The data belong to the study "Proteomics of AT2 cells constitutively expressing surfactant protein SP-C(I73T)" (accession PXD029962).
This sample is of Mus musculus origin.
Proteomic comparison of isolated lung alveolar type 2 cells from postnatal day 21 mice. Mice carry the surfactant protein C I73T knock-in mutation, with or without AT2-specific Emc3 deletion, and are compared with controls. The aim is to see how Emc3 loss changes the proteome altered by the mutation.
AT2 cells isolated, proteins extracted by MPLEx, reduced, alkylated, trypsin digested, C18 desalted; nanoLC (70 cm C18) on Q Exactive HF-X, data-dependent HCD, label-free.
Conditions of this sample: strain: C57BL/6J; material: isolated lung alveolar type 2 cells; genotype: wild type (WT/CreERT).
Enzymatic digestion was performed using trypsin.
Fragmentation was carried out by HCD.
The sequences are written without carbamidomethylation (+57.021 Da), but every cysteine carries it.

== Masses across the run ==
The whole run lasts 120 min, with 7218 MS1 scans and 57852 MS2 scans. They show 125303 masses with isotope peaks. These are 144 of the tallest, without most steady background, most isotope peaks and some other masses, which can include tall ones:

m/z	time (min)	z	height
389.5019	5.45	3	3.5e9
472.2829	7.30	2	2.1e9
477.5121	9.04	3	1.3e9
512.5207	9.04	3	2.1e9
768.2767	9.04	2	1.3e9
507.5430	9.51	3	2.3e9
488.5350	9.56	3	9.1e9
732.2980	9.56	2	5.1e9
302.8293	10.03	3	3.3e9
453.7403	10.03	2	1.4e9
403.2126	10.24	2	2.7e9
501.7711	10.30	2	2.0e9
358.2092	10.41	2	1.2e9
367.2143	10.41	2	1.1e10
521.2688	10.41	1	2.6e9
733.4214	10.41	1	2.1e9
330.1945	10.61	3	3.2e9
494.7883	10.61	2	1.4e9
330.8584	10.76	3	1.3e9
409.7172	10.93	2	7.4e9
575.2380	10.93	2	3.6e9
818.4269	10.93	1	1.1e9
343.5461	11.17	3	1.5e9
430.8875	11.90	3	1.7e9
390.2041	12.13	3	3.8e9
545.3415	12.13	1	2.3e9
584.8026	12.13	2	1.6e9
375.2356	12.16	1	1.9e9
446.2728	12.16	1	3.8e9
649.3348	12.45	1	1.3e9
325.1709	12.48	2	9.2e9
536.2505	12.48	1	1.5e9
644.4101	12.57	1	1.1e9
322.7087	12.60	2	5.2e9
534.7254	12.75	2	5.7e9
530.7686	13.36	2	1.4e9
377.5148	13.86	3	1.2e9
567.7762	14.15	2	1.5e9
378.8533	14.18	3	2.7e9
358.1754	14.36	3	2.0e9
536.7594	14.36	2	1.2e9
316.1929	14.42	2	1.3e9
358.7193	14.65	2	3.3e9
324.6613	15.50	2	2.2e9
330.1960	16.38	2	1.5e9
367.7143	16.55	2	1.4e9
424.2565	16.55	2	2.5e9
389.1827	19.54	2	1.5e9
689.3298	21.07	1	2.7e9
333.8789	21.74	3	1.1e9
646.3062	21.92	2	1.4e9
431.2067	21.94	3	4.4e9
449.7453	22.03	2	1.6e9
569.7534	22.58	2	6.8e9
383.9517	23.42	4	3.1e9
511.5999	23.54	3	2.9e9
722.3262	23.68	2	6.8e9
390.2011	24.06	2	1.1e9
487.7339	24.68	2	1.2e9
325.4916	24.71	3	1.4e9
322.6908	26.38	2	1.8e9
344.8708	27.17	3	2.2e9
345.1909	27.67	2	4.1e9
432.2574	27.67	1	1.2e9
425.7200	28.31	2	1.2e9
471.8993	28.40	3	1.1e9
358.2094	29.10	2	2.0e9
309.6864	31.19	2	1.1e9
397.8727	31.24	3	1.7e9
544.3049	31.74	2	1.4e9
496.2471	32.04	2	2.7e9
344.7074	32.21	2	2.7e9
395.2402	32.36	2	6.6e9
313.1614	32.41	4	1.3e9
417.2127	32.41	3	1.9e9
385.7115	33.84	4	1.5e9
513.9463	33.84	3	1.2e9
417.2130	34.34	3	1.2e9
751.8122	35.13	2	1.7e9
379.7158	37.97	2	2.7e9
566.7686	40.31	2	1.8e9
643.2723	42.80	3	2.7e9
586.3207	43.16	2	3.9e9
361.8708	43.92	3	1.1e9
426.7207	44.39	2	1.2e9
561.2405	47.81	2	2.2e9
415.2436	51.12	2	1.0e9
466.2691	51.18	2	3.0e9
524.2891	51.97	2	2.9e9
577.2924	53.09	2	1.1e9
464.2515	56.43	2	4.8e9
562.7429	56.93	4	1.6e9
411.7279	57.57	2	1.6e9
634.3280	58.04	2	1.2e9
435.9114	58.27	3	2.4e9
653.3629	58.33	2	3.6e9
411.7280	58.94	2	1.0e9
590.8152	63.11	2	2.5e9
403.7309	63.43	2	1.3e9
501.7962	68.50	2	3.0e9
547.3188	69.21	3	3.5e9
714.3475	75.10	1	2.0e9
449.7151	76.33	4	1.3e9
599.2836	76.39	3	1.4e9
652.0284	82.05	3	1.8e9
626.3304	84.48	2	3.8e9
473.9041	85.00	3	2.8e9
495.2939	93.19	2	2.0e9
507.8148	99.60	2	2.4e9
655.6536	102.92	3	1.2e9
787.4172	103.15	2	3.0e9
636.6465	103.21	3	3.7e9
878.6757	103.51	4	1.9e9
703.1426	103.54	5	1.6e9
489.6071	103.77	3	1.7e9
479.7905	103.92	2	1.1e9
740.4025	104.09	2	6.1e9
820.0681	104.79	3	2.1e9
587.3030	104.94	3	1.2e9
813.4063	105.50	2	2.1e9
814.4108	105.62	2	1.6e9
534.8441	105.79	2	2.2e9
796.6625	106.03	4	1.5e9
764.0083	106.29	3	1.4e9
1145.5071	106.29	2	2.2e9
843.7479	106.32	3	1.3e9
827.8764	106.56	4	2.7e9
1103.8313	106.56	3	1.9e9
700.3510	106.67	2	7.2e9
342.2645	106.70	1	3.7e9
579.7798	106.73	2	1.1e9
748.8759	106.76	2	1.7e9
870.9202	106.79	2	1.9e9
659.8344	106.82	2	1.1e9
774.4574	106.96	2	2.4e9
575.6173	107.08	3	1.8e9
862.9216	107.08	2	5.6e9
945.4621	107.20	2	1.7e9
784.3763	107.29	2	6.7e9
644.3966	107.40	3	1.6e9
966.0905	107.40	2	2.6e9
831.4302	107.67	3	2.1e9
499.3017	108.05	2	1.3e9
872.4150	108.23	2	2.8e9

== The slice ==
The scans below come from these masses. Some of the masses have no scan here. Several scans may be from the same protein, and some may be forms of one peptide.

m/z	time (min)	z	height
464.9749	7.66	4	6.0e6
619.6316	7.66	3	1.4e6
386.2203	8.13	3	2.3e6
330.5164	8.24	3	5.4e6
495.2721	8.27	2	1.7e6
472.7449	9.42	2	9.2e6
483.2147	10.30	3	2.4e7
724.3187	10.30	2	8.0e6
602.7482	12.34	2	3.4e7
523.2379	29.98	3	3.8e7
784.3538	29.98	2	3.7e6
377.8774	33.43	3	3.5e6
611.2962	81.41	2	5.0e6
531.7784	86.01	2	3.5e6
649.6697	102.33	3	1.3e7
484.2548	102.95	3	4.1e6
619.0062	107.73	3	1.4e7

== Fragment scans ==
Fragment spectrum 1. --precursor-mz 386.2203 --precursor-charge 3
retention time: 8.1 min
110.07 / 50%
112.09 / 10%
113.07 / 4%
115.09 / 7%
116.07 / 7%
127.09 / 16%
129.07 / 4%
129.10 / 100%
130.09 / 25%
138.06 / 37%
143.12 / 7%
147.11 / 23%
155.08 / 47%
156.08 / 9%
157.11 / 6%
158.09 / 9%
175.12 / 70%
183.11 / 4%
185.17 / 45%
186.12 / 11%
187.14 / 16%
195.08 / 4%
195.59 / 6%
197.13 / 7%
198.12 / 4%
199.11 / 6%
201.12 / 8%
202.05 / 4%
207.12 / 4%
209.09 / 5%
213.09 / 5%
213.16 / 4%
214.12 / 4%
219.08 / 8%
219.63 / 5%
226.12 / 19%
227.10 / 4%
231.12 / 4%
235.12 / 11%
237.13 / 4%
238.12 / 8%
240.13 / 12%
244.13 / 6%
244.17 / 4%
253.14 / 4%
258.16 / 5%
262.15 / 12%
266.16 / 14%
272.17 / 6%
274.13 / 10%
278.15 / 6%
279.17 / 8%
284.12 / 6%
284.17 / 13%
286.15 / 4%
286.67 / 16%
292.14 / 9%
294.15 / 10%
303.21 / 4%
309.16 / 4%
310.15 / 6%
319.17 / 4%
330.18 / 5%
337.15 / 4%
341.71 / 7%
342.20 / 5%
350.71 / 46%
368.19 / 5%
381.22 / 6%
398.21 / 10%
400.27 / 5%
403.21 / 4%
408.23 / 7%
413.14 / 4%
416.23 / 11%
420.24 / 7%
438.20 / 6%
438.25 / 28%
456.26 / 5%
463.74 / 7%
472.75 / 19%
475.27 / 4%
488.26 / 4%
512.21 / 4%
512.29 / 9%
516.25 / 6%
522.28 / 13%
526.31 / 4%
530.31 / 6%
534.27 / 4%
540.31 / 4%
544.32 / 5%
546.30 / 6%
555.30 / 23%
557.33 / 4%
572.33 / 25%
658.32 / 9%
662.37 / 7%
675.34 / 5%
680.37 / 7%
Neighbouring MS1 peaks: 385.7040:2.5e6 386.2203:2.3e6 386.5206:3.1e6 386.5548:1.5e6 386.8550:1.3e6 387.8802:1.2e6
Peptide: LVEDKPGSRR, probability 99%
Source protein: Serine/arginine-rich splicing factor 4 (Srsf4, Q8VE97)
Peak annotations: 112.09 = imm. R-17 | 157.11 = y_1-18 | 158.09 = y_1-17 | 175.12 = y_1 | 185.17 = a_2 | 213.16 = b_2 | 278.15 = y_5-17(2+) | 286.67 = y_5(2+) | 341.71 = y_6-18(2+) | 342.20 = b_3 | 350.71 = y_6(2+) | 398.21 = internal PGSR | 408.23 = y_7(2+) | 463.74 = y_8-18(2+) | 472.75 = y_8(2+) | 475.27 = y_4 | 522.28 = y_9(2+) | 555.30 = y_5-17 | 572.33 = y_5

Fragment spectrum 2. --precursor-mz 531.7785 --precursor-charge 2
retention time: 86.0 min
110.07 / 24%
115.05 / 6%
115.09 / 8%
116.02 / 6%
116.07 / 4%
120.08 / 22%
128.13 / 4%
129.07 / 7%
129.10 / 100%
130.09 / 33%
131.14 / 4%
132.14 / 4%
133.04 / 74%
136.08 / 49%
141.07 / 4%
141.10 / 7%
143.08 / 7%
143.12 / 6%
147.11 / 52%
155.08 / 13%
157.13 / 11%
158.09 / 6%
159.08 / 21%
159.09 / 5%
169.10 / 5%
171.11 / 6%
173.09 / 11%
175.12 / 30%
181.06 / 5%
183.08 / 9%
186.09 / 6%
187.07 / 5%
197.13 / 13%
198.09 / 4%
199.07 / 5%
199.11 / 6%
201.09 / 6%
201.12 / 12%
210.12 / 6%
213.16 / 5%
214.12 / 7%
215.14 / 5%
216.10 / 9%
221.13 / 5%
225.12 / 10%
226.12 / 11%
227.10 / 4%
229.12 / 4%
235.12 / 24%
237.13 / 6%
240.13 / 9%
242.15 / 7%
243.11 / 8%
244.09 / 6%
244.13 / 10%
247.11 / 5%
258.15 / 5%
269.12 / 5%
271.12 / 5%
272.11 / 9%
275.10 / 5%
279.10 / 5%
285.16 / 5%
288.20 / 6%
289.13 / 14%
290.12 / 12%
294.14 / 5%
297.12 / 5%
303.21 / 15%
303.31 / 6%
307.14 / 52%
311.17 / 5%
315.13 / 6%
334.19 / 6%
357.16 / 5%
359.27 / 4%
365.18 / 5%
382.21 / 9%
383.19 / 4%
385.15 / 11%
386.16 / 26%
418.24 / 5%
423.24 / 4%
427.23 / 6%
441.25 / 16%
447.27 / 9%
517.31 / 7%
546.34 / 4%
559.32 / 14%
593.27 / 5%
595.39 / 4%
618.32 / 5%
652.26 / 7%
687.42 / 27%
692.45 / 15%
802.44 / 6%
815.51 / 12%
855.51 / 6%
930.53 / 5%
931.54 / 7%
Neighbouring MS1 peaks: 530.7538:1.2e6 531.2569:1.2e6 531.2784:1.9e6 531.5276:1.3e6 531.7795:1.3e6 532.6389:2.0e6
Peptide: unassigned

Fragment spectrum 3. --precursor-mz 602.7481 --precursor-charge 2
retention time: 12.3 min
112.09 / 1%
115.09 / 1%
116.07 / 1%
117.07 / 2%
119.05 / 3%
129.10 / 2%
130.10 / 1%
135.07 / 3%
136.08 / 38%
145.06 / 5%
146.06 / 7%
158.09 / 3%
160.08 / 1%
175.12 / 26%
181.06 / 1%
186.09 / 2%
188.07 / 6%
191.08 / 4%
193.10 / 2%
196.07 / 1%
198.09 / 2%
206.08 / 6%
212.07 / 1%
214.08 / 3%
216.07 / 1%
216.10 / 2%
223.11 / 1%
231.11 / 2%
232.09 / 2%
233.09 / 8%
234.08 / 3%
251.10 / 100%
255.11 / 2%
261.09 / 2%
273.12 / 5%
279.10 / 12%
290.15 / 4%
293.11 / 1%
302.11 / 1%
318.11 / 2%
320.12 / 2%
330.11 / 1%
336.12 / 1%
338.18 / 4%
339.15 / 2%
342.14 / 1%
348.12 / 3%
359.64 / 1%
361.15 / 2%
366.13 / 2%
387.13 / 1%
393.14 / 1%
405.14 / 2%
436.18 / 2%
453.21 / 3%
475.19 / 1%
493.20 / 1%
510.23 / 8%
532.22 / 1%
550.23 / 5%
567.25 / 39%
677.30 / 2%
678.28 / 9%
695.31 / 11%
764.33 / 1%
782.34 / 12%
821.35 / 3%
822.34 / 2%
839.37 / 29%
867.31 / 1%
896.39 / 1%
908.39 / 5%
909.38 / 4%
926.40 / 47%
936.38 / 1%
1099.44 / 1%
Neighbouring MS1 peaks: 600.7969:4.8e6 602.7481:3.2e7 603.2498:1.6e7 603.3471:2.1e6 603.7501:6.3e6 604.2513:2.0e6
Peptide: DYSGSQGGYDR, probability 99%
Source protein: RNA-binding protein 3 (Rbm3, O89086)
Peak annotations: 112.09 = imm. R-17 | 117.07 = internal SG-28 | 136.08 = imm. Y | 145.06 = internal SG | 158.09 = y_1-17 | 175.12 = y_1 | 186.09 = internal QG | 198.09 = internal SQ-18 | 214.08 = internal SGS-18 | 216.10 = internal SQ | 232.09 = internal SGS | 251.10 = a_2 | 261.09 = b_2-18 | 273.12 = y_2-17 | 279.10 = b_2 | 290.15 = y_2 | 336.12 = internal GYD | 339.15 = y_6-18(2+) | 348.12 = b_3-18 | 366.13 = b_3 | 393.14 = internal GGYD | 405.14 = b_4-18 | 436.18 = y_3-17 | 453.21 = y_3 | 493.20 = y_4-17 | 510.23 = y_4 | 550.23 = y_5-17 | 567.25 = y_5 | 677.30 = y_6-18 | 678.28 = y_6-17 | 695.31 = y_6 | 764.33 = y_7-18 | 782.34 = y_7 | 821.35 = y_8-18 | 822.34 = y_8-17 | 839.37 = y_8 | 908.39 = y_9-18 | 909.38 = y_9-17 | 926.40 = y_9

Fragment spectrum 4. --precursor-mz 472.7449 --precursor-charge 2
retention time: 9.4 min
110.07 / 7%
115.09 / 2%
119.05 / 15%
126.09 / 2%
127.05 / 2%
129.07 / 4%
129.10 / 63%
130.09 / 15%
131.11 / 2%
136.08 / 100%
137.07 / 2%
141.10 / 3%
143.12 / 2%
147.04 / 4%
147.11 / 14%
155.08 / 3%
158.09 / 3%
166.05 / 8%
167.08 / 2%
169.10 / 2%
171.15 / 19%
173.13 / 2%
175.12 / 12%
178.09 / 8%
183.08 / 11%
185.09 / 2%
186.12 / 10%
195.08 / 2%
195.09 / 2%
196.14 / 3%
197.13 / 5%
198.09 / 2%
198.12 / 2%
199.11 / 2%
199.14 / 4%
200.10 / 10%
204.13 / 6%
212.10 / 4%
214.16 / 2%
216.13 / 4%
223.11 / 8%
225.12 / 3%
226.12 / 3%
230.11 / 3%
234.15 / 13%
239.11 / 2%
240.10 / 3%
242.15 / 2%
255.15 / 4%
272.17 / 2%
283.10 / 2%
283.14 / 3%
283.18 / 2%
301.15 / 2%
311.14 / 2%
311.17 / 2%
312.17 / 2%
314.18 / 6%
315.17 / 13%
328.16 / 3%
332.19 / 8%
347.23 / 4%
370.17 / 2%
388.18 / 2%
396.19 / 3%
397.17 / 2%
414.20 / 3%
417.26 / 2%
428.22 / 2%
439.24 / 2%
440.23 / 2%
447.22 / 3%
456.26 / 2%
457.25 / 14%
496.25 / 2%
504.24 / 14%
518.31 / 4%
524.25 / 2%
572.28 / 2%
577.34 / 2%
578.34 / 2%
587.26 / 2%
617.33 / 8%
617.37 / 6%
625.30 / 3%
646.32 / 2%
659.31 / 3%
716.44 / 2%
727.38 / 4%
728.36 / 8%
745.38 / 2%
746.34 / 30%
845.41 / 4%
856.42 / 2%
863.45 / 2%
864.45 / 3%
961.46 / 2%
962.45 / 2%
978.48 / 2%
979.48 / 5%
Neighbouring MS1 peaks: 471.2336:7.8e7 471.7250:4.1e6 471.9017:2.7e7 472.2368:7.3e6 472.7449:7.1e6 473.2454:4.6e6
Peptide: AQQLGDQGK, probability 99%
Source protein: Phosphopentomutase (Pgm2, Q7TSV4)
Peak annotations: 129.10 = y_1-18 | 130.09 = y_1-17 | 147.11 = y_1 | 183.08 = b_2-17 | 186.12 = y_2-18 | 200.10 = b_2 | 204.13 = y_2 | 311.14 = b_3-17 | 314.18 = y_3-18 | 315.17 = y_3-17 | 328.16 = b_3 | 332.19 = y_3 | 414.20 = internal QLGD | 428.22 = y_8-18(2+) | 447.22 = y_4 | 504.24 = y_5 | 617.33 = y_6 | 727.38 = y_7-18 | 728.36 = y_7-17 | 745.38 = y_7 | 856.42 = y_8-17

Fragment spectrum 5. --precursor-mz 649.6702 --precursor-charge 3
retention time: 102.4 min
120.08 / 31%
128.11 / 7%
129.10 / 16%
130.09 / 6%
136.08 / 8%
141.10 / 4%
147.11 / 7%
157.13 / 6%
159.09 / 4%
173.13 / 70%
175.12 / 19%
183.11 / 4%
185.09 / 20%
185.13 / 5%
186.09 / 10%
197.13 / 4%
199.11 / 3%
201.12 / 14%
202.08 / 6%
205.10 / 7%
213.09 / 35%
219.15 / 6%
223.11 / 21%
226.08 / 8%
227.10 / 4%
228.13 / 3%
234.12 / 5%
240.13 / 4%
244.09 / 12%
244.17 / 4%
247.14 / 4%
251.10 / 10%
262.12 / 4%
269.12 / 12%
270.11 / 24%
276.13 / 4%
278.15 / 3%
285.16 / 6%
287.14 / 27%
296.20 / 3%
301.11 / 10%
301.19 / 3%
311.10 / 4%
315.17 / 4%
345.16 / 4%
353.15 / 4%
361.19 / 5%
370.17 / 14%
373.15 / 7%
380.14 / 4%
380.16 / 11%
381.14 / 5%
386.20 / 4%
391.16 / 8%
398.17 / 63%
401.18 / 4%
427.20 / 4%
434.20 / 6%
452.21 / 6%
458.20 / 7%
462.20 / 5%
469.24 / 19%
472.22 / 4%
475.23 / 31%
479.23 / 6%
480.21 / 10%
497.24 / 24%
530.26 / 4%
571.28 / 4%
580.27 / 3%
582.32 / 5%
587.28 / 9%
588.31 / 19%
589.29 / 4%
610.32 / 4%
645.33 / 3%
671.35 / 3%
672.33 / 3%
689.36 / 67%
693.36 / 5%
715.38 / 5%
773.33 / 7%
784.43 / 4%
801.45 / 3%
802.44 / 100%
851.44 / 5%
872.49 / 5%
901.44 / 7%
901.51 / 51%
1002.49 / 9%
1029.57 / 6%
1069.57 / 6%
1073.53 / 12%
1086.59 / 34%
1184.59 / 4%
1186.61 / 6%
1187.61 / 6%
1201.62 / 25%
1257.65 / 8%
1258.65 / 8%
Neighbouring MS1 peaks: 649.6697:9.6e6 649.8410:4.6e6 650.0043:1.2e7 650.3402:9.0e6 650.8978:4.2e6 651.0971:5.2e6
Peptide: TVENFVALATGEKGYGYK, probability 99%
Source protein: Peptidyl-prolyl cis-trans isomerase C (Ppic, P30412)
Peak annotations: 120.08 = imm. F | 129.10 = y_1-18 | 130.09 = y_1-17 | 136.08 = imm. Y | 147.11 = y_1 | 173.13 = a_2 | 183.11 = b_2-18 | 201.12 = b_2 | 530.26 = y_4 | 587.28 = y_5 | 672.33 = b_6-18 | 715.38 = y_6 | 901.44 = y_8 | 1002.49 = y_9 | 1073.53 = y_10 | 1186.61 = y_11 | 1187.61 = y_11 iso1 | 1257.65 = y_12 | 1258.65 = y_12 iso1

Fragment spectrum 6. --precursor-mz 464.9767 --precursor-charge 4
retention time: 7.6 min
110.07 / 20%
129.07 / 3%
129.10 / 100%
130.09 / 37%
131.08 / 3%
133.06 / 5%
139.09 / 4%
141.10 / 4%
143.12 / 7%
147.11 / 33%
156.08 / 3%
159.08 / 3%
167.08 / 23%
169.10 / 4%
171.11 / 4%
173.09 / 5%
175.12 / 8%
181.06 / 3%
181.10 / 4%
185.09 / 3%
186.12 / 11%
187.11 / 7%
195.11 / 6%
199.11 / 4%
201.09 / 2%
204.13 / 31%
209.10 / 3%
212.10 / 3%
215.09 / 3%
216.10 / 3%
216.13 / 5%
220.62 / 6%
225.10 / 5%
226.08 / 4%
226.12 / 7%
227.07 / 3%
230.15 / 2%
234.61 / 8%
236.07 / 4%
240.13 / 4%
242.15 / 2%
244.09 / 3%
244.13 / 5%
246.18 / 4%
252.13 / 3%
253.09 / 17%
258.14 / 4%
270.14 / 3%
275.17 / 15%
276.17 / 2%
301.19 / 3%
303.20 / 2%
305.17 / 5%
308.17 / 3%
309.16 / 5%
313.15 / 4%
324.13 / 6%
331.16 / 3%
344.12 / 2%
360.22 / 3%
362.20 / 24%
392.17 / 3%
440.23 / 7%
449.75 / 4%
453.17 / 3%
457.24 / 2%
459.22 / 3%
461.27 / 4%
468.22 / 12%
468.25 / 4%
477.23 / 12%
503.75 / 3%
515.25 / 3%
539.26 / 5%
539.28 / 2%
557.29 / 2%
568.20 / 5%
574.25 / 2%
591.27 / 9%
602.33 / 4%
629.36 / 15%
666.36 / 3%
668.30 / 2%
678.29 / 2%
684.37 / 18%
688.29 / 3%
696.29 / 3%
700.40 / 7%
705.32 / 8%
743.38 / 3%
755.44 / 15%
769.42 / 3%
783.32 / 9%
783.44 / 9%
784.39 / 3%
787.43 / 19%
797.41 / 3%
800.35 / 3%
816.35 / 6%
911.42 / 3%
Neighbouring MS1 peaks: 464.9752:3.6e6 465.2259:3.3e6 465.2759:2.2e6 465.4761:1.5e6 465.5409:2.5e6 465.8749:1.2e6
Peptide: SKDHAEDKLQNNDSAGK, probability 99%
Source protein: Serine/arginine-rich splicing factor 4 (Srsf4, Q8VE97)
Peak annotations: 110.07 = imm. H | 129.10 = y_1-18 | 130.09 = y_1-17 | 147.11 = y_1 | 173.09 = y_4-17(2+) | 186.12 = y_2-18 | 187.11 = y_2-17 | 199.11 = b_2-17 | 204.13 = y_2 | 216.10 = internal SAG | 216.13 = b_2 | 234.61 = b_4(2+) | 258.14 = y_3-17 | 275.17 = y_3 | 313.15 = b_3-18 | 324.13 = internal DHA | 331.16 = b_3 | 344.12 = internal NND | 362.20 = y_4 | 392.17 = b_7(2+) | 440.23 = a_4 | 453.17 = internal DHAE | 459.22 = y_5-18 | 468.22 = b_4 | 477.23 = y_5 | 503.75 = b_9-18(2+) | 539.26 = b_5 | 574.25 = y_6-17 | 591.27 = y_6 | 668.30 = b_6 | 688.29 = y_7-17 | 705.32 = y_7 | 783.32 = b_7 | 816.35 = y_8-17 | 911.42 = b_8

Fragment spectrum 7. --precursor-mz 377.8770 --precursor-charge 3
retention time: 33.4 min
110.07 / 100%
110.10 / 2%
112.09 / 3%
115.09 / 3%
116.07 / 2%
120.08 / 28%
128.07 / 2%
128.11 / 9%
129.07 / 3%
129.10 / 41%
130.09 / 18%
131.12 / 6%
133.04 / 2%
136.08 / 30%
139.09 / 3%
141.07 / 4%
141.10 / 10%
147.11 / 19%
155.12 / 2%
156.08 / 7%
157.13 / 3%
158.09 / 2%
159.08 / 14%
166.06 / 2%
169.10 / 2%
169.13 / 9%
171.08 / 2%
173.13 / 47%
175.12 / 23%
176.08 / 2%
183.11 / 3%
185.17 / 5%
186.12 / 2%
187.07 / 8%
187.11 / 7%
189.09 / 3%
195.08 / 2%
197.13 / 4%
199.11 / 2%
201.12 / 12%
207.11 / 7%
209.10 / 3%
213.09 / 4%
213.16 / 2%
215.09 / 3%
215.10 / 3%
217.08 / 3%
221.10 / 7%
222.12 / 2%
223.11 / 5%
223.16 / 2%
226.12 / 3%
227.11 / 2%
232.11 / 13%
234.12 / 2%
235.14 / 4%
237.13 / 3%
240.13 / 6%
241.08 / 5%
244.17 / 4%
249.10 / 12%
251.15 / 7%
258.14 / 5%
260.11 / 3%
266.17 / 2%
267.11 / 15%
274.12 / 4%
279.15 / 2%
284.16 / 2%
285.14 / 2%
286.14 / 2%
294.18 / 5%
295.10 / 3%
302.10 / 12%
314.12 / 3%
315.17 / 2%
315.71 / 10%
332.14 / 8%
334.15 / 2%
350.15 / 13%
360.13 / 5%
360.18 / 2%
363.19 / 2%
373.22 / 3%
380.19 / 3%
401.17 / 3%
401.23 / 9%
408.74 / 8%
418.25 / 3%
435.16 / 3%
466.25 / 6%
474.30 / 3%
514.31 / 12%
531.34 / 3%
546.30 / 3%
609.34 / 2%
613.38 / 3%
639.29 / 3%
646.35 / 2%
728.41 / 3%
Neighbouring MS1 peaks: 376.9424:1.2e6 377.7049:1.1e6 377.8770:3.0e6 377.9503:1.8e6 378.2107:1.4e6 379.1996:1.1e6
Peptide: TVDADVLSRR, probability 99%
Source protein: BOS complex subunit NCLN (Ncln, Q8VCM8)
Peak annotations: 112.09 = imm. R-17 | 158.09 = y_1-17 | 173.13 = a_2 | 175.12 = y_1 | 183.11 = b_2-18 | 201.12 = b_2 | 266.17 = y_4(2+) | 286.14 = internal VDA | 302.10 = internal DAD | 315.71 = y_5(2+) | 373.22 = y_6(2+) | 401.17 = internal VDAD | 401.23 = y_3-17 | 408.74 = y_7(2+) | 418.25 = y_3 | 466.25 = y_8(2+) | 514.31 = y_4-17 | 531.34 = y_4 | 613.38 = y_5-17 | 728.41 = y_6-17

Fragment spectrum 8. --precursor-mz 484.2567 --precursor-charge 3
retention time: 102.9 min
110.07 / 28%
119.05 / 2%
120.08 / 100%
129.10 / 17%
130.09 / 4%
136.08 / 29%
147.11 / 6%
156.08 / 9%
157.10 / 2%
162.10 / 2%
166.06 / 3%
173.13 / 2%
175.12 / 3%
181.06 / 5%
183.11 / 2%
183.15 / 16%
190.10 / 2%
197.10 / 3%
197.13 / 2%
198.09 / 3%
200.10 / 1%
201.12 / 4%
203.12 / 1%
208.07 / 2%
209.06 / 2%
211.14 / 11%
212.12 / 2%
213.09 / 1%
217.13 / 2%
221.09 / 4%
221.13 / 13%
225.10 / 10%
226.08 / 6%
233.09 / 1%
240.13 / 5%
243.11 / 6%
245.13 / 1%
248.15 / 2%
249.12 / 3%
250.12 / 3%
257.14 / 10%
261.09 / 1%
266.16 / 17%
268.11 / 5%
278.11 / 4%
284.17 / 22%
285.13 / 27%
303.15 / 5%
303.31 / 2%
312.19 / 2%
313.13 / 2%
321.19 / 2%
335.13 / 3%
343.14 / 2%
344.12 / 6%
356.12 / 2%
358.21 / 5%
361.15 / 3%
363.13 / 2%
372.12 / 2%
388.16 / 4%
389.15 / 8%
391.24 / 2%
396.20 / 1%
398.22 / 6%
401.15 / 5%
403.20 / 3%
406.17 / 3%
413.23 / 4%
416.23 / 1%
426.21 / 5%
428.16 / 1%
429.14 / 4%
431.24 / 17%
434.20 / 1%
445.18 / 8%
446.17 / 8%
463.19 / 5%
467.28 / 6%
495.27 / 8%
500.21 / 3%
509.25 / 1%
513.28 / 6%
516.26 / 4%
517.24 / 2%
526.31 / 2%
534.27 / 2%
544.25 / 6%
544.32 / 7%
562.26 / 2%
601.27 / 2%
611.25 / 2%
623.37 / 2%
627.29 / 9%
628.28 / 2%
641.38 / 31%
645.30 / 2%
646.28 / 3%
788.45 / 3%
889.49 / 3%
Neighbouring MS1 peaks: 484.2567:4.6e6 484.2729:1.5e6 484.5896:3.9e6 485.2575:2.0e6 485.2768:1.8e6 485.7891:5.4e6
Peptide: QNYGVTFPIFHK, probability 99%
Source protein: Probable glutathione peroxidase 8 (Gpx8, Q9D7B7)
Peak annotations: 110.07 = imm. H | 120.08 = imm. F | 129.10 = y_1-18 | 130.09 = y_1-17 | 136.08 = imm. Y | 147.11 = y_1 | 157.10 = internal GV | 173.13 = internal VT-28 | 183.11 = internal VT-18 | 183.15 = internal PI-28 | 201.12 = internal VT | 211.14 = internal PI | 217.13 = internal FP-28 | 221.09 = internal YG | 221.13 = internal TF-28 | 225.10 = b_2-18 | 226.08 = b_2-17 | 243.11 = b_2 | 245.13 = internal FP | 249.12 = internal TF | 250.12 = internal NY-28 | 257.14 = internal FH-28 | 266.16 = y_2-18 | 278.11 = internal NY | 284.17 = y_2 | 285.13 = internal FH | 321.19 = y_5(2+) | 335.13 = internal NYG | 358.21 = internal FPI | 388.16 = b_3-18 | 389.15 = b_3-17 | 398.22 = internal IFH | 406.17 = b_3 | 413.23 = y_3-18 | 431.24 = y_3 | 434.20 = internal NYGV | 445.18 = b_4-18 | 446.17 = b_4-17 | 463.19 = b_4 | 495.27 = internal PIFH | 526.31 = y_4-18 | 534.27 = a_5 | 544.25 = b_5-18 | 544.32 = y_4 | 562.26 = b_5 | 641.38 = y_5 | 645.30 = b_6-18 | 646.28 = b_6-17 | 788.45 = y_6 | 889.49 = y_7

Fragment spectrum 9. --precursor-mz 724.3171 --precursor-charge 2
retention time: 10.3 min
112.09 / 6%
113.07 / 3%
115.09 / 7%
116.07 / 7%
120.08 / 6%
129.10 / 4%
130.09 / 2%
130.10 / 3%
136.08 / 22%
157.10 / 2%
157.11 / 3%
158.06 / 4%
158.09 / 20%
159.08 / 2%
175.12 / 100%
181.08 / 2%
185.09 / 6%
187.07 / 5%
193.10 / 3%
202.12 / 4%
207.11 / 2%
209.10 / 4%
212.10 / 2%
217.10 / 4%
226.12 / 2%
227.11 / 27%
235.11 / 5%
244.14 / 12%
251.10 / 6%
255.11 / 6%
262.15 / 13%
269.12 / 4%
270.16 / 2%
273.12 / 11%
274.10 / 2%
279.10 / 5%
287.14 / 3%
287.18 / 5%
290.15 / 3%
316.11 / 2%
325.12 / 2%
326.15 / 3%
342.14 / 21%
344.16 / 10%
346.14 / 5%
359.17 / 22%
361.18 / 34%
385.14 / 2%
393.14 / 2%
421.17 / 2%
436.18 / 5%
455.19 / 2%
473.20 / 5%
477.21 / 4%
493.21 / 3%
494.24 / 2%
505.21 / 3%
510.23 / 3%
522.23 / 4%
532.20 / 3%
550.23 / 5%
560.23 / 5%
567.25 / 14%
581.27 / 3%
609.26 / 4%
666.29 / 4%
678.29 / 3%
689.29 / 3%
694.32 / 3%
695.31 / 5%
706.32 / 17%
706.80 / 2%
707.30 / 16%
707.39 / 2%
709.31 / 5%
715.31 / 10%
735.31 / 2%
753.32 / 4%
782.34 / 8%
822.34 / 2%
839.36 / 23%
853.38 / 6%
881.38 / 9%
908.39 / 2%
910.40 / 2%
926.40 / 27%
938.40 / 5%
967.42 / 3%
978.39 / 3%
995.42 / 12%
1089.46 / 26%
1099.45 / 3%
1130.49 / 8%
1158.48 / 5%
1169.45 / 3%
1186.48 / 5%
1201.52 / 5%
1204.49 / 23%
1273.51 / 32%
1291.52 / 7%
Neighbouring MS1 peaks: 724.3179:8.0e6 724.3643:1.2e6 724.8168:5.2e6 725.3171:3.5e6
Against scan 3, this peptide measures about 243.14 Da heavier. The peaks in common include that scan's y_1, y_2, y_4, y_5, y_6, y_7, y_8 and y_9. Shifted by that mass: that scan's b_2 to 522.23 (b_4 here), b_3 to 609.26 (b_5 here).
Peptide: SRDYSGSQGGYDR, probability 99%
Source protein: RNA-binding protein 3 (Rbm3, O89086)
Peak annotations: 112.09 = imm. R-17 | 136.08 = imm. Y | 157.11 = y_1-18 | 158.09 = y_1-17 | 175.12 = y_1 | 227.11 = b_2-17 | 244.14 = b_2 | 251.10 = internal YS | 273.12 = y_2-17 | 279.10 = internal DY | 290.15 = y_2 | 342.14 = b_3-17 | 359.17 = b_3 | 393.14 = internal GGYD | 436.18 = y_3-17 | 455.19 = y_9-17(2+) | 493.21 = y_4-17 | 494.24 = a_4 | 505.21 = b_4-17 | 510.23 = y_4 | 522.23 = b_4 | 550.23 = y_5-17 | 567.25 = y_5 | 581.27 = a_5 | 609.26 = b_5 | 666.29 = b_6 | 678.29 = y_6-17 | 695.31 = y_6 | 715.31 = precursor-18(2+) | 735.31 = b_7-18 | 753.32 = b_7 | 782.34 = y_7 | 822.34 = y_8-17 | 839.36 = y_8 | 853.38 = a_8 | 881.38 = b_8 | 908.39 = y_9-18 | 910.40 = a_9 | 926.40 = y_9 | 938.40 = b_9 | 967.42 = a_10 | 978.39 = b_10-17 | 995.42 = b_10 | 1089.46 = y_10 | 1130.49 = a_11 | 1158.48 = b_11 | 1186.48 = y_11-18 | 1204.49 = y_11 | 1273.51 = b_12

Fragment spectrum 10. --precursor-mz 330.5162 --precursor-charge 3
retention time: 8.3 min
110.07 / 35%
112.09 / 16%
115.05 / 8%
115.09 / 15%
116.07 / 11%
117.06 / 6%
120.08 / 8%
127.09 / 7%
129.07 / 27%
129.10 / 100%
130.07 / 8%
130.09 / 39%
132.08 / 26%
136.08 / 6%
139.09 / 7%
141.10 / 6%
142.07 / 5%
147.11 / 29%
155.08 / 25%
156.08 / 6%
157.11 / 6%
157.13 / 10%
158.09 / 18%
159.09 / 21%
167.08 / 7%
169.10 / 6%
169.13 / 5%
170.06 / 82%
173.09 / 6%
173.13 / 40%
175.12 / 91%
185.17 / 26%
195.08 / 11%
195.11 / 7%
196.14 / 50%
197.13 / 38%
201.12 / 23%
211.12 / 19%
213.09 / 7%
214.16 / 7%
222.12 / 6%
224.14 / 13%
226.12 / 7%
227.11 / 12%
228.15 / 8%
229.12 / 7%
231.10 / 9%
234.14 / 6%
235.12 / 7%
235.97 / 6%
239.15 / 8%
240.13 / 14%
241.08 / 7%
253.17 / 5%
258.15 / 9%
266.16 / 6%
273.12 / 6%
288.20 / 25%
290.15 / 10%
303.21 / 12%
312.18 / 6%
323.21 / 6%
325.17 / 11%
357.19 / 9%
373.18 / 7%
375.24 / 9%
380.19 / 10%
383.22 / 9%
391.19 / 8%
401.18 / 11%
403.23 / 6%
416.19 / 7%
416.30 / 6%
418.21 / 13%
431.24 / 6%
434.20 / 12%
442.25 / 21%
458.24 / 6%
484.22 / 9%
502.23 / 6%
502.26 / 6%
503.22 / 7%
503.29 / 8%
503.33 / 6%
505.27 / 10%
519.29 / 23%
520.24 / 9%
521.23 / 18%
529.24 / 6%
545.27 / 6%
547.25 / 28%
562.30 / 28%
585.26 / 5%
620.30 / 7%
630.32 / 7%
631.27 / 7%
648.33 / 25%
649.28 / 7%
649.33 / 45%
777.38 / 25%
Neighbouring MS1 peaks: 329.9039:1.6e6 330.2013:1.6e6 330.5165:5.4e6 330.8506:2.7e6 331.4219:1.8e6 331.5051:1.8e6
Peptide: QIVSGSRDK, probability 90%
Source protein: Small ribosomal subunit protein RACK1 (Rack1, P68040)
Peak annotations: 112.09 = imm. R-17 | 129.10 = y_1-18 | 130.09 = y_1-17 | 147.11 = y_1 | 214.16 = a_2 | 224.14 = b_2-18 | 323.21 = b_3-18 | 325.17 = y_6(2+) | 505.27 = y_4 | 545.27 = y_5-17 | 562.30 = y_5 | 649.33 = y_6

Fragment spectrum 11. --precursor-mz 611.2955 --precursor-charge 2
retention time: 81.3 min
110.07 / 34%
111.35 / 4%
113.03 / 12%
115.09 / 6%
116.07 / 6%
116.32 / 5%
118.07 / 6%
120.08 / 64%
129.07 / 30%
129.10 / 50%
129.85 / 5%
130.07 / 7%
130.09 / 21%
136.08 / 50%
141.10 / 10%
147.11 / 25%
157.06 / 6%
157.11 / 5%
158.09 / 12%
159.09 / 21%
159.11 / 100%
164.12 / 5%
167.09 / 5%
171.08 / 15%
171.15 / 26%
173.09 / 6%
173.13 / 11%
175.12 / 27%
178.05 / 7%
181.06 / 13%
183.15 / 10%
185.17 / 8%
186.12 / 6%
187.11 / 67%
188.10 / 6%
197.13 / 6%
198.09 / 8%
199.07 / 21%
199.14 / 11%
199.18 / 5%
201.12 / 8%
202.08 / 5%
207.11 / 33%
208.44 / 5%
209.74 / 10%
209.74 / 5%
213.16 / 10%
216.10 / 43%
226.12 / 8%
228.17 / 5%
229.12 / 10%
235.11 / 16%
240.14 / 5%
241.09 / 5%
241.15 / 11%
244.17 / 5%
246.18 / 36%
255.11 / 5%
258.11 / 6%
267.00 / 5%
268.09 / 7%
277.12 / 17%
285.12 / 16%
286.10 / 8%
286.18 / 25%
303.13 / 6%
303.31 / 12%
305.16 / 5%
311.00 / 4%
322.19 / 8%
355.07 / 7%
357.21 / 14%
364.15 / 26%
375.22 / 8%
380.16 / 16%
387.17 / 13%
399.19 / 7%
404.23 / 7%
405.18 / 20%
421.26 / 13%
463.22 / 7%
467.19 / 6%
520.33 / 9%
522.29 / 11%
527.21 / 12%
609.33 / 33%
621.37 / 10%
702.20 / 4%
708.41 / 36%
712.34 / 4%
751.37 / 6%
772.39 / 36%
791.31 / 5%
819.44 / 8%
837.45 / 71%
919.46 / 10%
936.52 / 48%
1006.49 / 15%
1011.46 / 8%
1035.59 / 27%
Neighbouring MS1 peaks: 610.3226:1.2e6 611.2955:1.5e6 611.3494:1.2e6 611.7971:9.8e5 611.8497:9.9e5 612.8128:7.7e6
Peptide: TNSFYSFEVK, probability 99%
Source protein: Probable glutathione peroxidase 8 (Gpx8, Q9D7B7)
Peak annotations: 120.08 = imm. F | 129.10 = y_1-18 | 130.09 = y_1-17 | 136.08 = imm. Y | 147.11 = y_1 | 188.10 = a_2 | 198.09 = b_2-18 | 199.07 = b_2-17 | 216.10 = b_2 | 228.17 = y_2-18 | 246.18 = y_2 | 285.12 = b_3-18 | 286.10 = b_3-17 | 303.13 = b_3 | 357.21 = y_3-18 | 364.15 = internal SFE | 375.22 = y_3 | 463.22 = internal SFEV | 522.29 = y_4 | 527.21 = internal YSFE | 609.33 = y_5 | 772.39 = y_6 | 919.46 = y_7 | 1006.49 = y_8

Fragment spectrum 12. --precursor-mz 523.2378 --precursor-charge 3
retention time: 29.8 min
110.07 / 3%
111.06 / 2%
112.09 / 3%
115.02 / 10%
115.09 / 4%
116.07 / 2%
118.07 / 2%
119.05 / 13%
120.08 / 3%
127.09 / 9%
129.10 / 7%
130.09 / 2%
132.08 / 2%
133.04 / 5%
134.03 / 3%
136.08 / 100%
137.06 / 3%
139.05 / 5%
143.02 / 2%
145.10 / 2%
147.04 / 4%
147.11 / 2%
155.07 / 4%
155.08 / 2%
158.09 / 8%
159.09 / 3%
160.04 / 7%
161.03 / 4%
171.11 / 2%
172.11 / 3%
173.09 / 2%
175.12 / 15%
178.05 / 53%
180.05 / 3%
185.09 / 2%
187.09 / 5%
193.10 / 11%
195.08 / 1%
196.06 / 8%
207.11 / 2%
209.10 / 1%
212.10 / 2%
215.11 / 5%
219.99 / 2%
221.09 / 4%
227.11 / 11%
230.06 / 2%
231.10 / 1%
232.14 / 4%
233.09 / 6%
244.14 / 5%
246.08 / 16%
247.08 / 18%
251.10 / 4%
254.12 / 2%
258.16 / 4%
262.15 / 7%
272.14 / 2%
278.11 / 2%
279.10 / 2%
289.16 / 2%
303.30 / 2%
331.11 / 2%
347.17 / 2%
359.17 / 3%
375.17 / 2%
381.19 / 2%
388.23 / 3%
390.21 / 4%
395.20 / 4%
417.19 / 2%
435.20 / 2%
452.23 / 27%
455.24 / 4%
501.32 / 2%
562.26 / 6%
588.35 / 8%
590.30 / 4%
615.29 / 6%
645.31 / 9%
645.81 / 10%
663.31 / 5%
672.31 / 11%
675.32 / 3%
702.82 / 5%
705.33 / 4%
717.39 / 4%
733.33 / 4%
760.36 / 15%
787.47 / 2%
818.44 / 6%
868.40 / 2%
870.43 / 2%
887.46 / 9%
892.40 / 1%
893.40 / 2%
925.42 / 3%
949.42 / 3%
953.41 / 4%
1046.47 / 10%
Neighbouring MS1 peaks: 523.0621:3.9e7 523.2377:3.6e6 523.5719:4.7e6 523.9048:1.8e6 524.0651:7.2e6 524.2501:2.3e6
Peptide: YDSRPGGYGYGYGR, probability 99%
Source protein: RNA-binding protein 3 (Rbm3, O89086)
Peak annotations: 112.09 = imm. R-17 | 136.08 = imm. Y | 158.09 = y_1-17 | 175.12 = y_1 | 212.10 = internal PGG | 215.11 = y_2-17 | 232.14 = y_2 | 251.10 = a_2 | 278.11 = internal GGY | 279.10 = b_2 | 359.17 = internal DSR | 375.17 = internal PGGY | 395.20 = y_3 | 435.20 = y_4-17 | 452.23 = y_4 | 615.29 = y_5 | 645.31 = y_12(2+) | 645.81 = y_12(2+) iso1 | 672.31 = y_6 | 702.82 = y_13(2+) | 705.33 = a_7 | 733.33 = b_7 | 892.40 = y_8 | 893.40 = y_8 iso1 | 925.42 = a_9 | 949.42 = y_9 | 953.41 = b_9 | 1046.47 = y_10

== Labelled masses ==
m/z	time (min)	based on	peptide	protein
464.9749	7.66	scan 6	SKDHAEDKLQNNDSAGK	Srsf4
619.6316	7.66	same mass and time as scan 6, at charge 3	SKDHAEDKLQNNDSAGK	Srsf4
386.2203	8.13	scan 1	LVEDKPGSRR	Srsf4
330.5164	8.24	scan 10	QIVSGSRDK	Rack1
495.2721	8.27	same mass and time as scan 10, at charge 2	QIVSGSRDK	Rack1
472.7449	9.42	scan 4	AQQLGDQGK	Pgm2
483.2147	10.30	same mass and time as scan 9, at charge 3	SRDYSGSQGGYDR	Rbm3
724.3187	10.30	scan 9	SRDYSGSQGGYDR	Rbm3
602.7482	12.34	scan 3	DYSGSQGGYDR	Rbm3
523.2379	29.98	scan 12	YDSRPGGYGYGYGR	Rbm3
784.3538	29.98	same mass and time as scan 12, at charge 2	YDSRPGGYGYGYGR	Rbm3
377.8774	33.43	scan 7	TVDADVLSRR	Ncln
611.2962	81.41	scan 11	TNSFYSFEVK	Gpx8
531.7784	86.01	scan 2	not assigned	-
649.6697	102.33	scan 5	TVENFVALATGEKGYGYK	Ppic
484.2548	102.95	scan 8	QNYGVTFPIFHK	Gpx8
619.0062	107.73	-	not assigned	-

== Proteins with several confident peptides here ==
- Scans 1 and 6: 2 peptides of Serine/arginine-rich splicing factor 4 (Srsf4, Q8VE97). These scans cover residues 172-181 and 270-286 of its 489 residues.
- Scans 3, 9 and 12: 3 peptides of RNA-binding protein 3 (Rbm3, O89086). These scans cover residues 115-141 of its 153 residues.
- Scans 8 and 11: 2 peptides of Probable glutathione peroxidase 8 (Gpx8, Q9D7B7). These scans cover residues 44-53 and 128-139 of its 209 residues.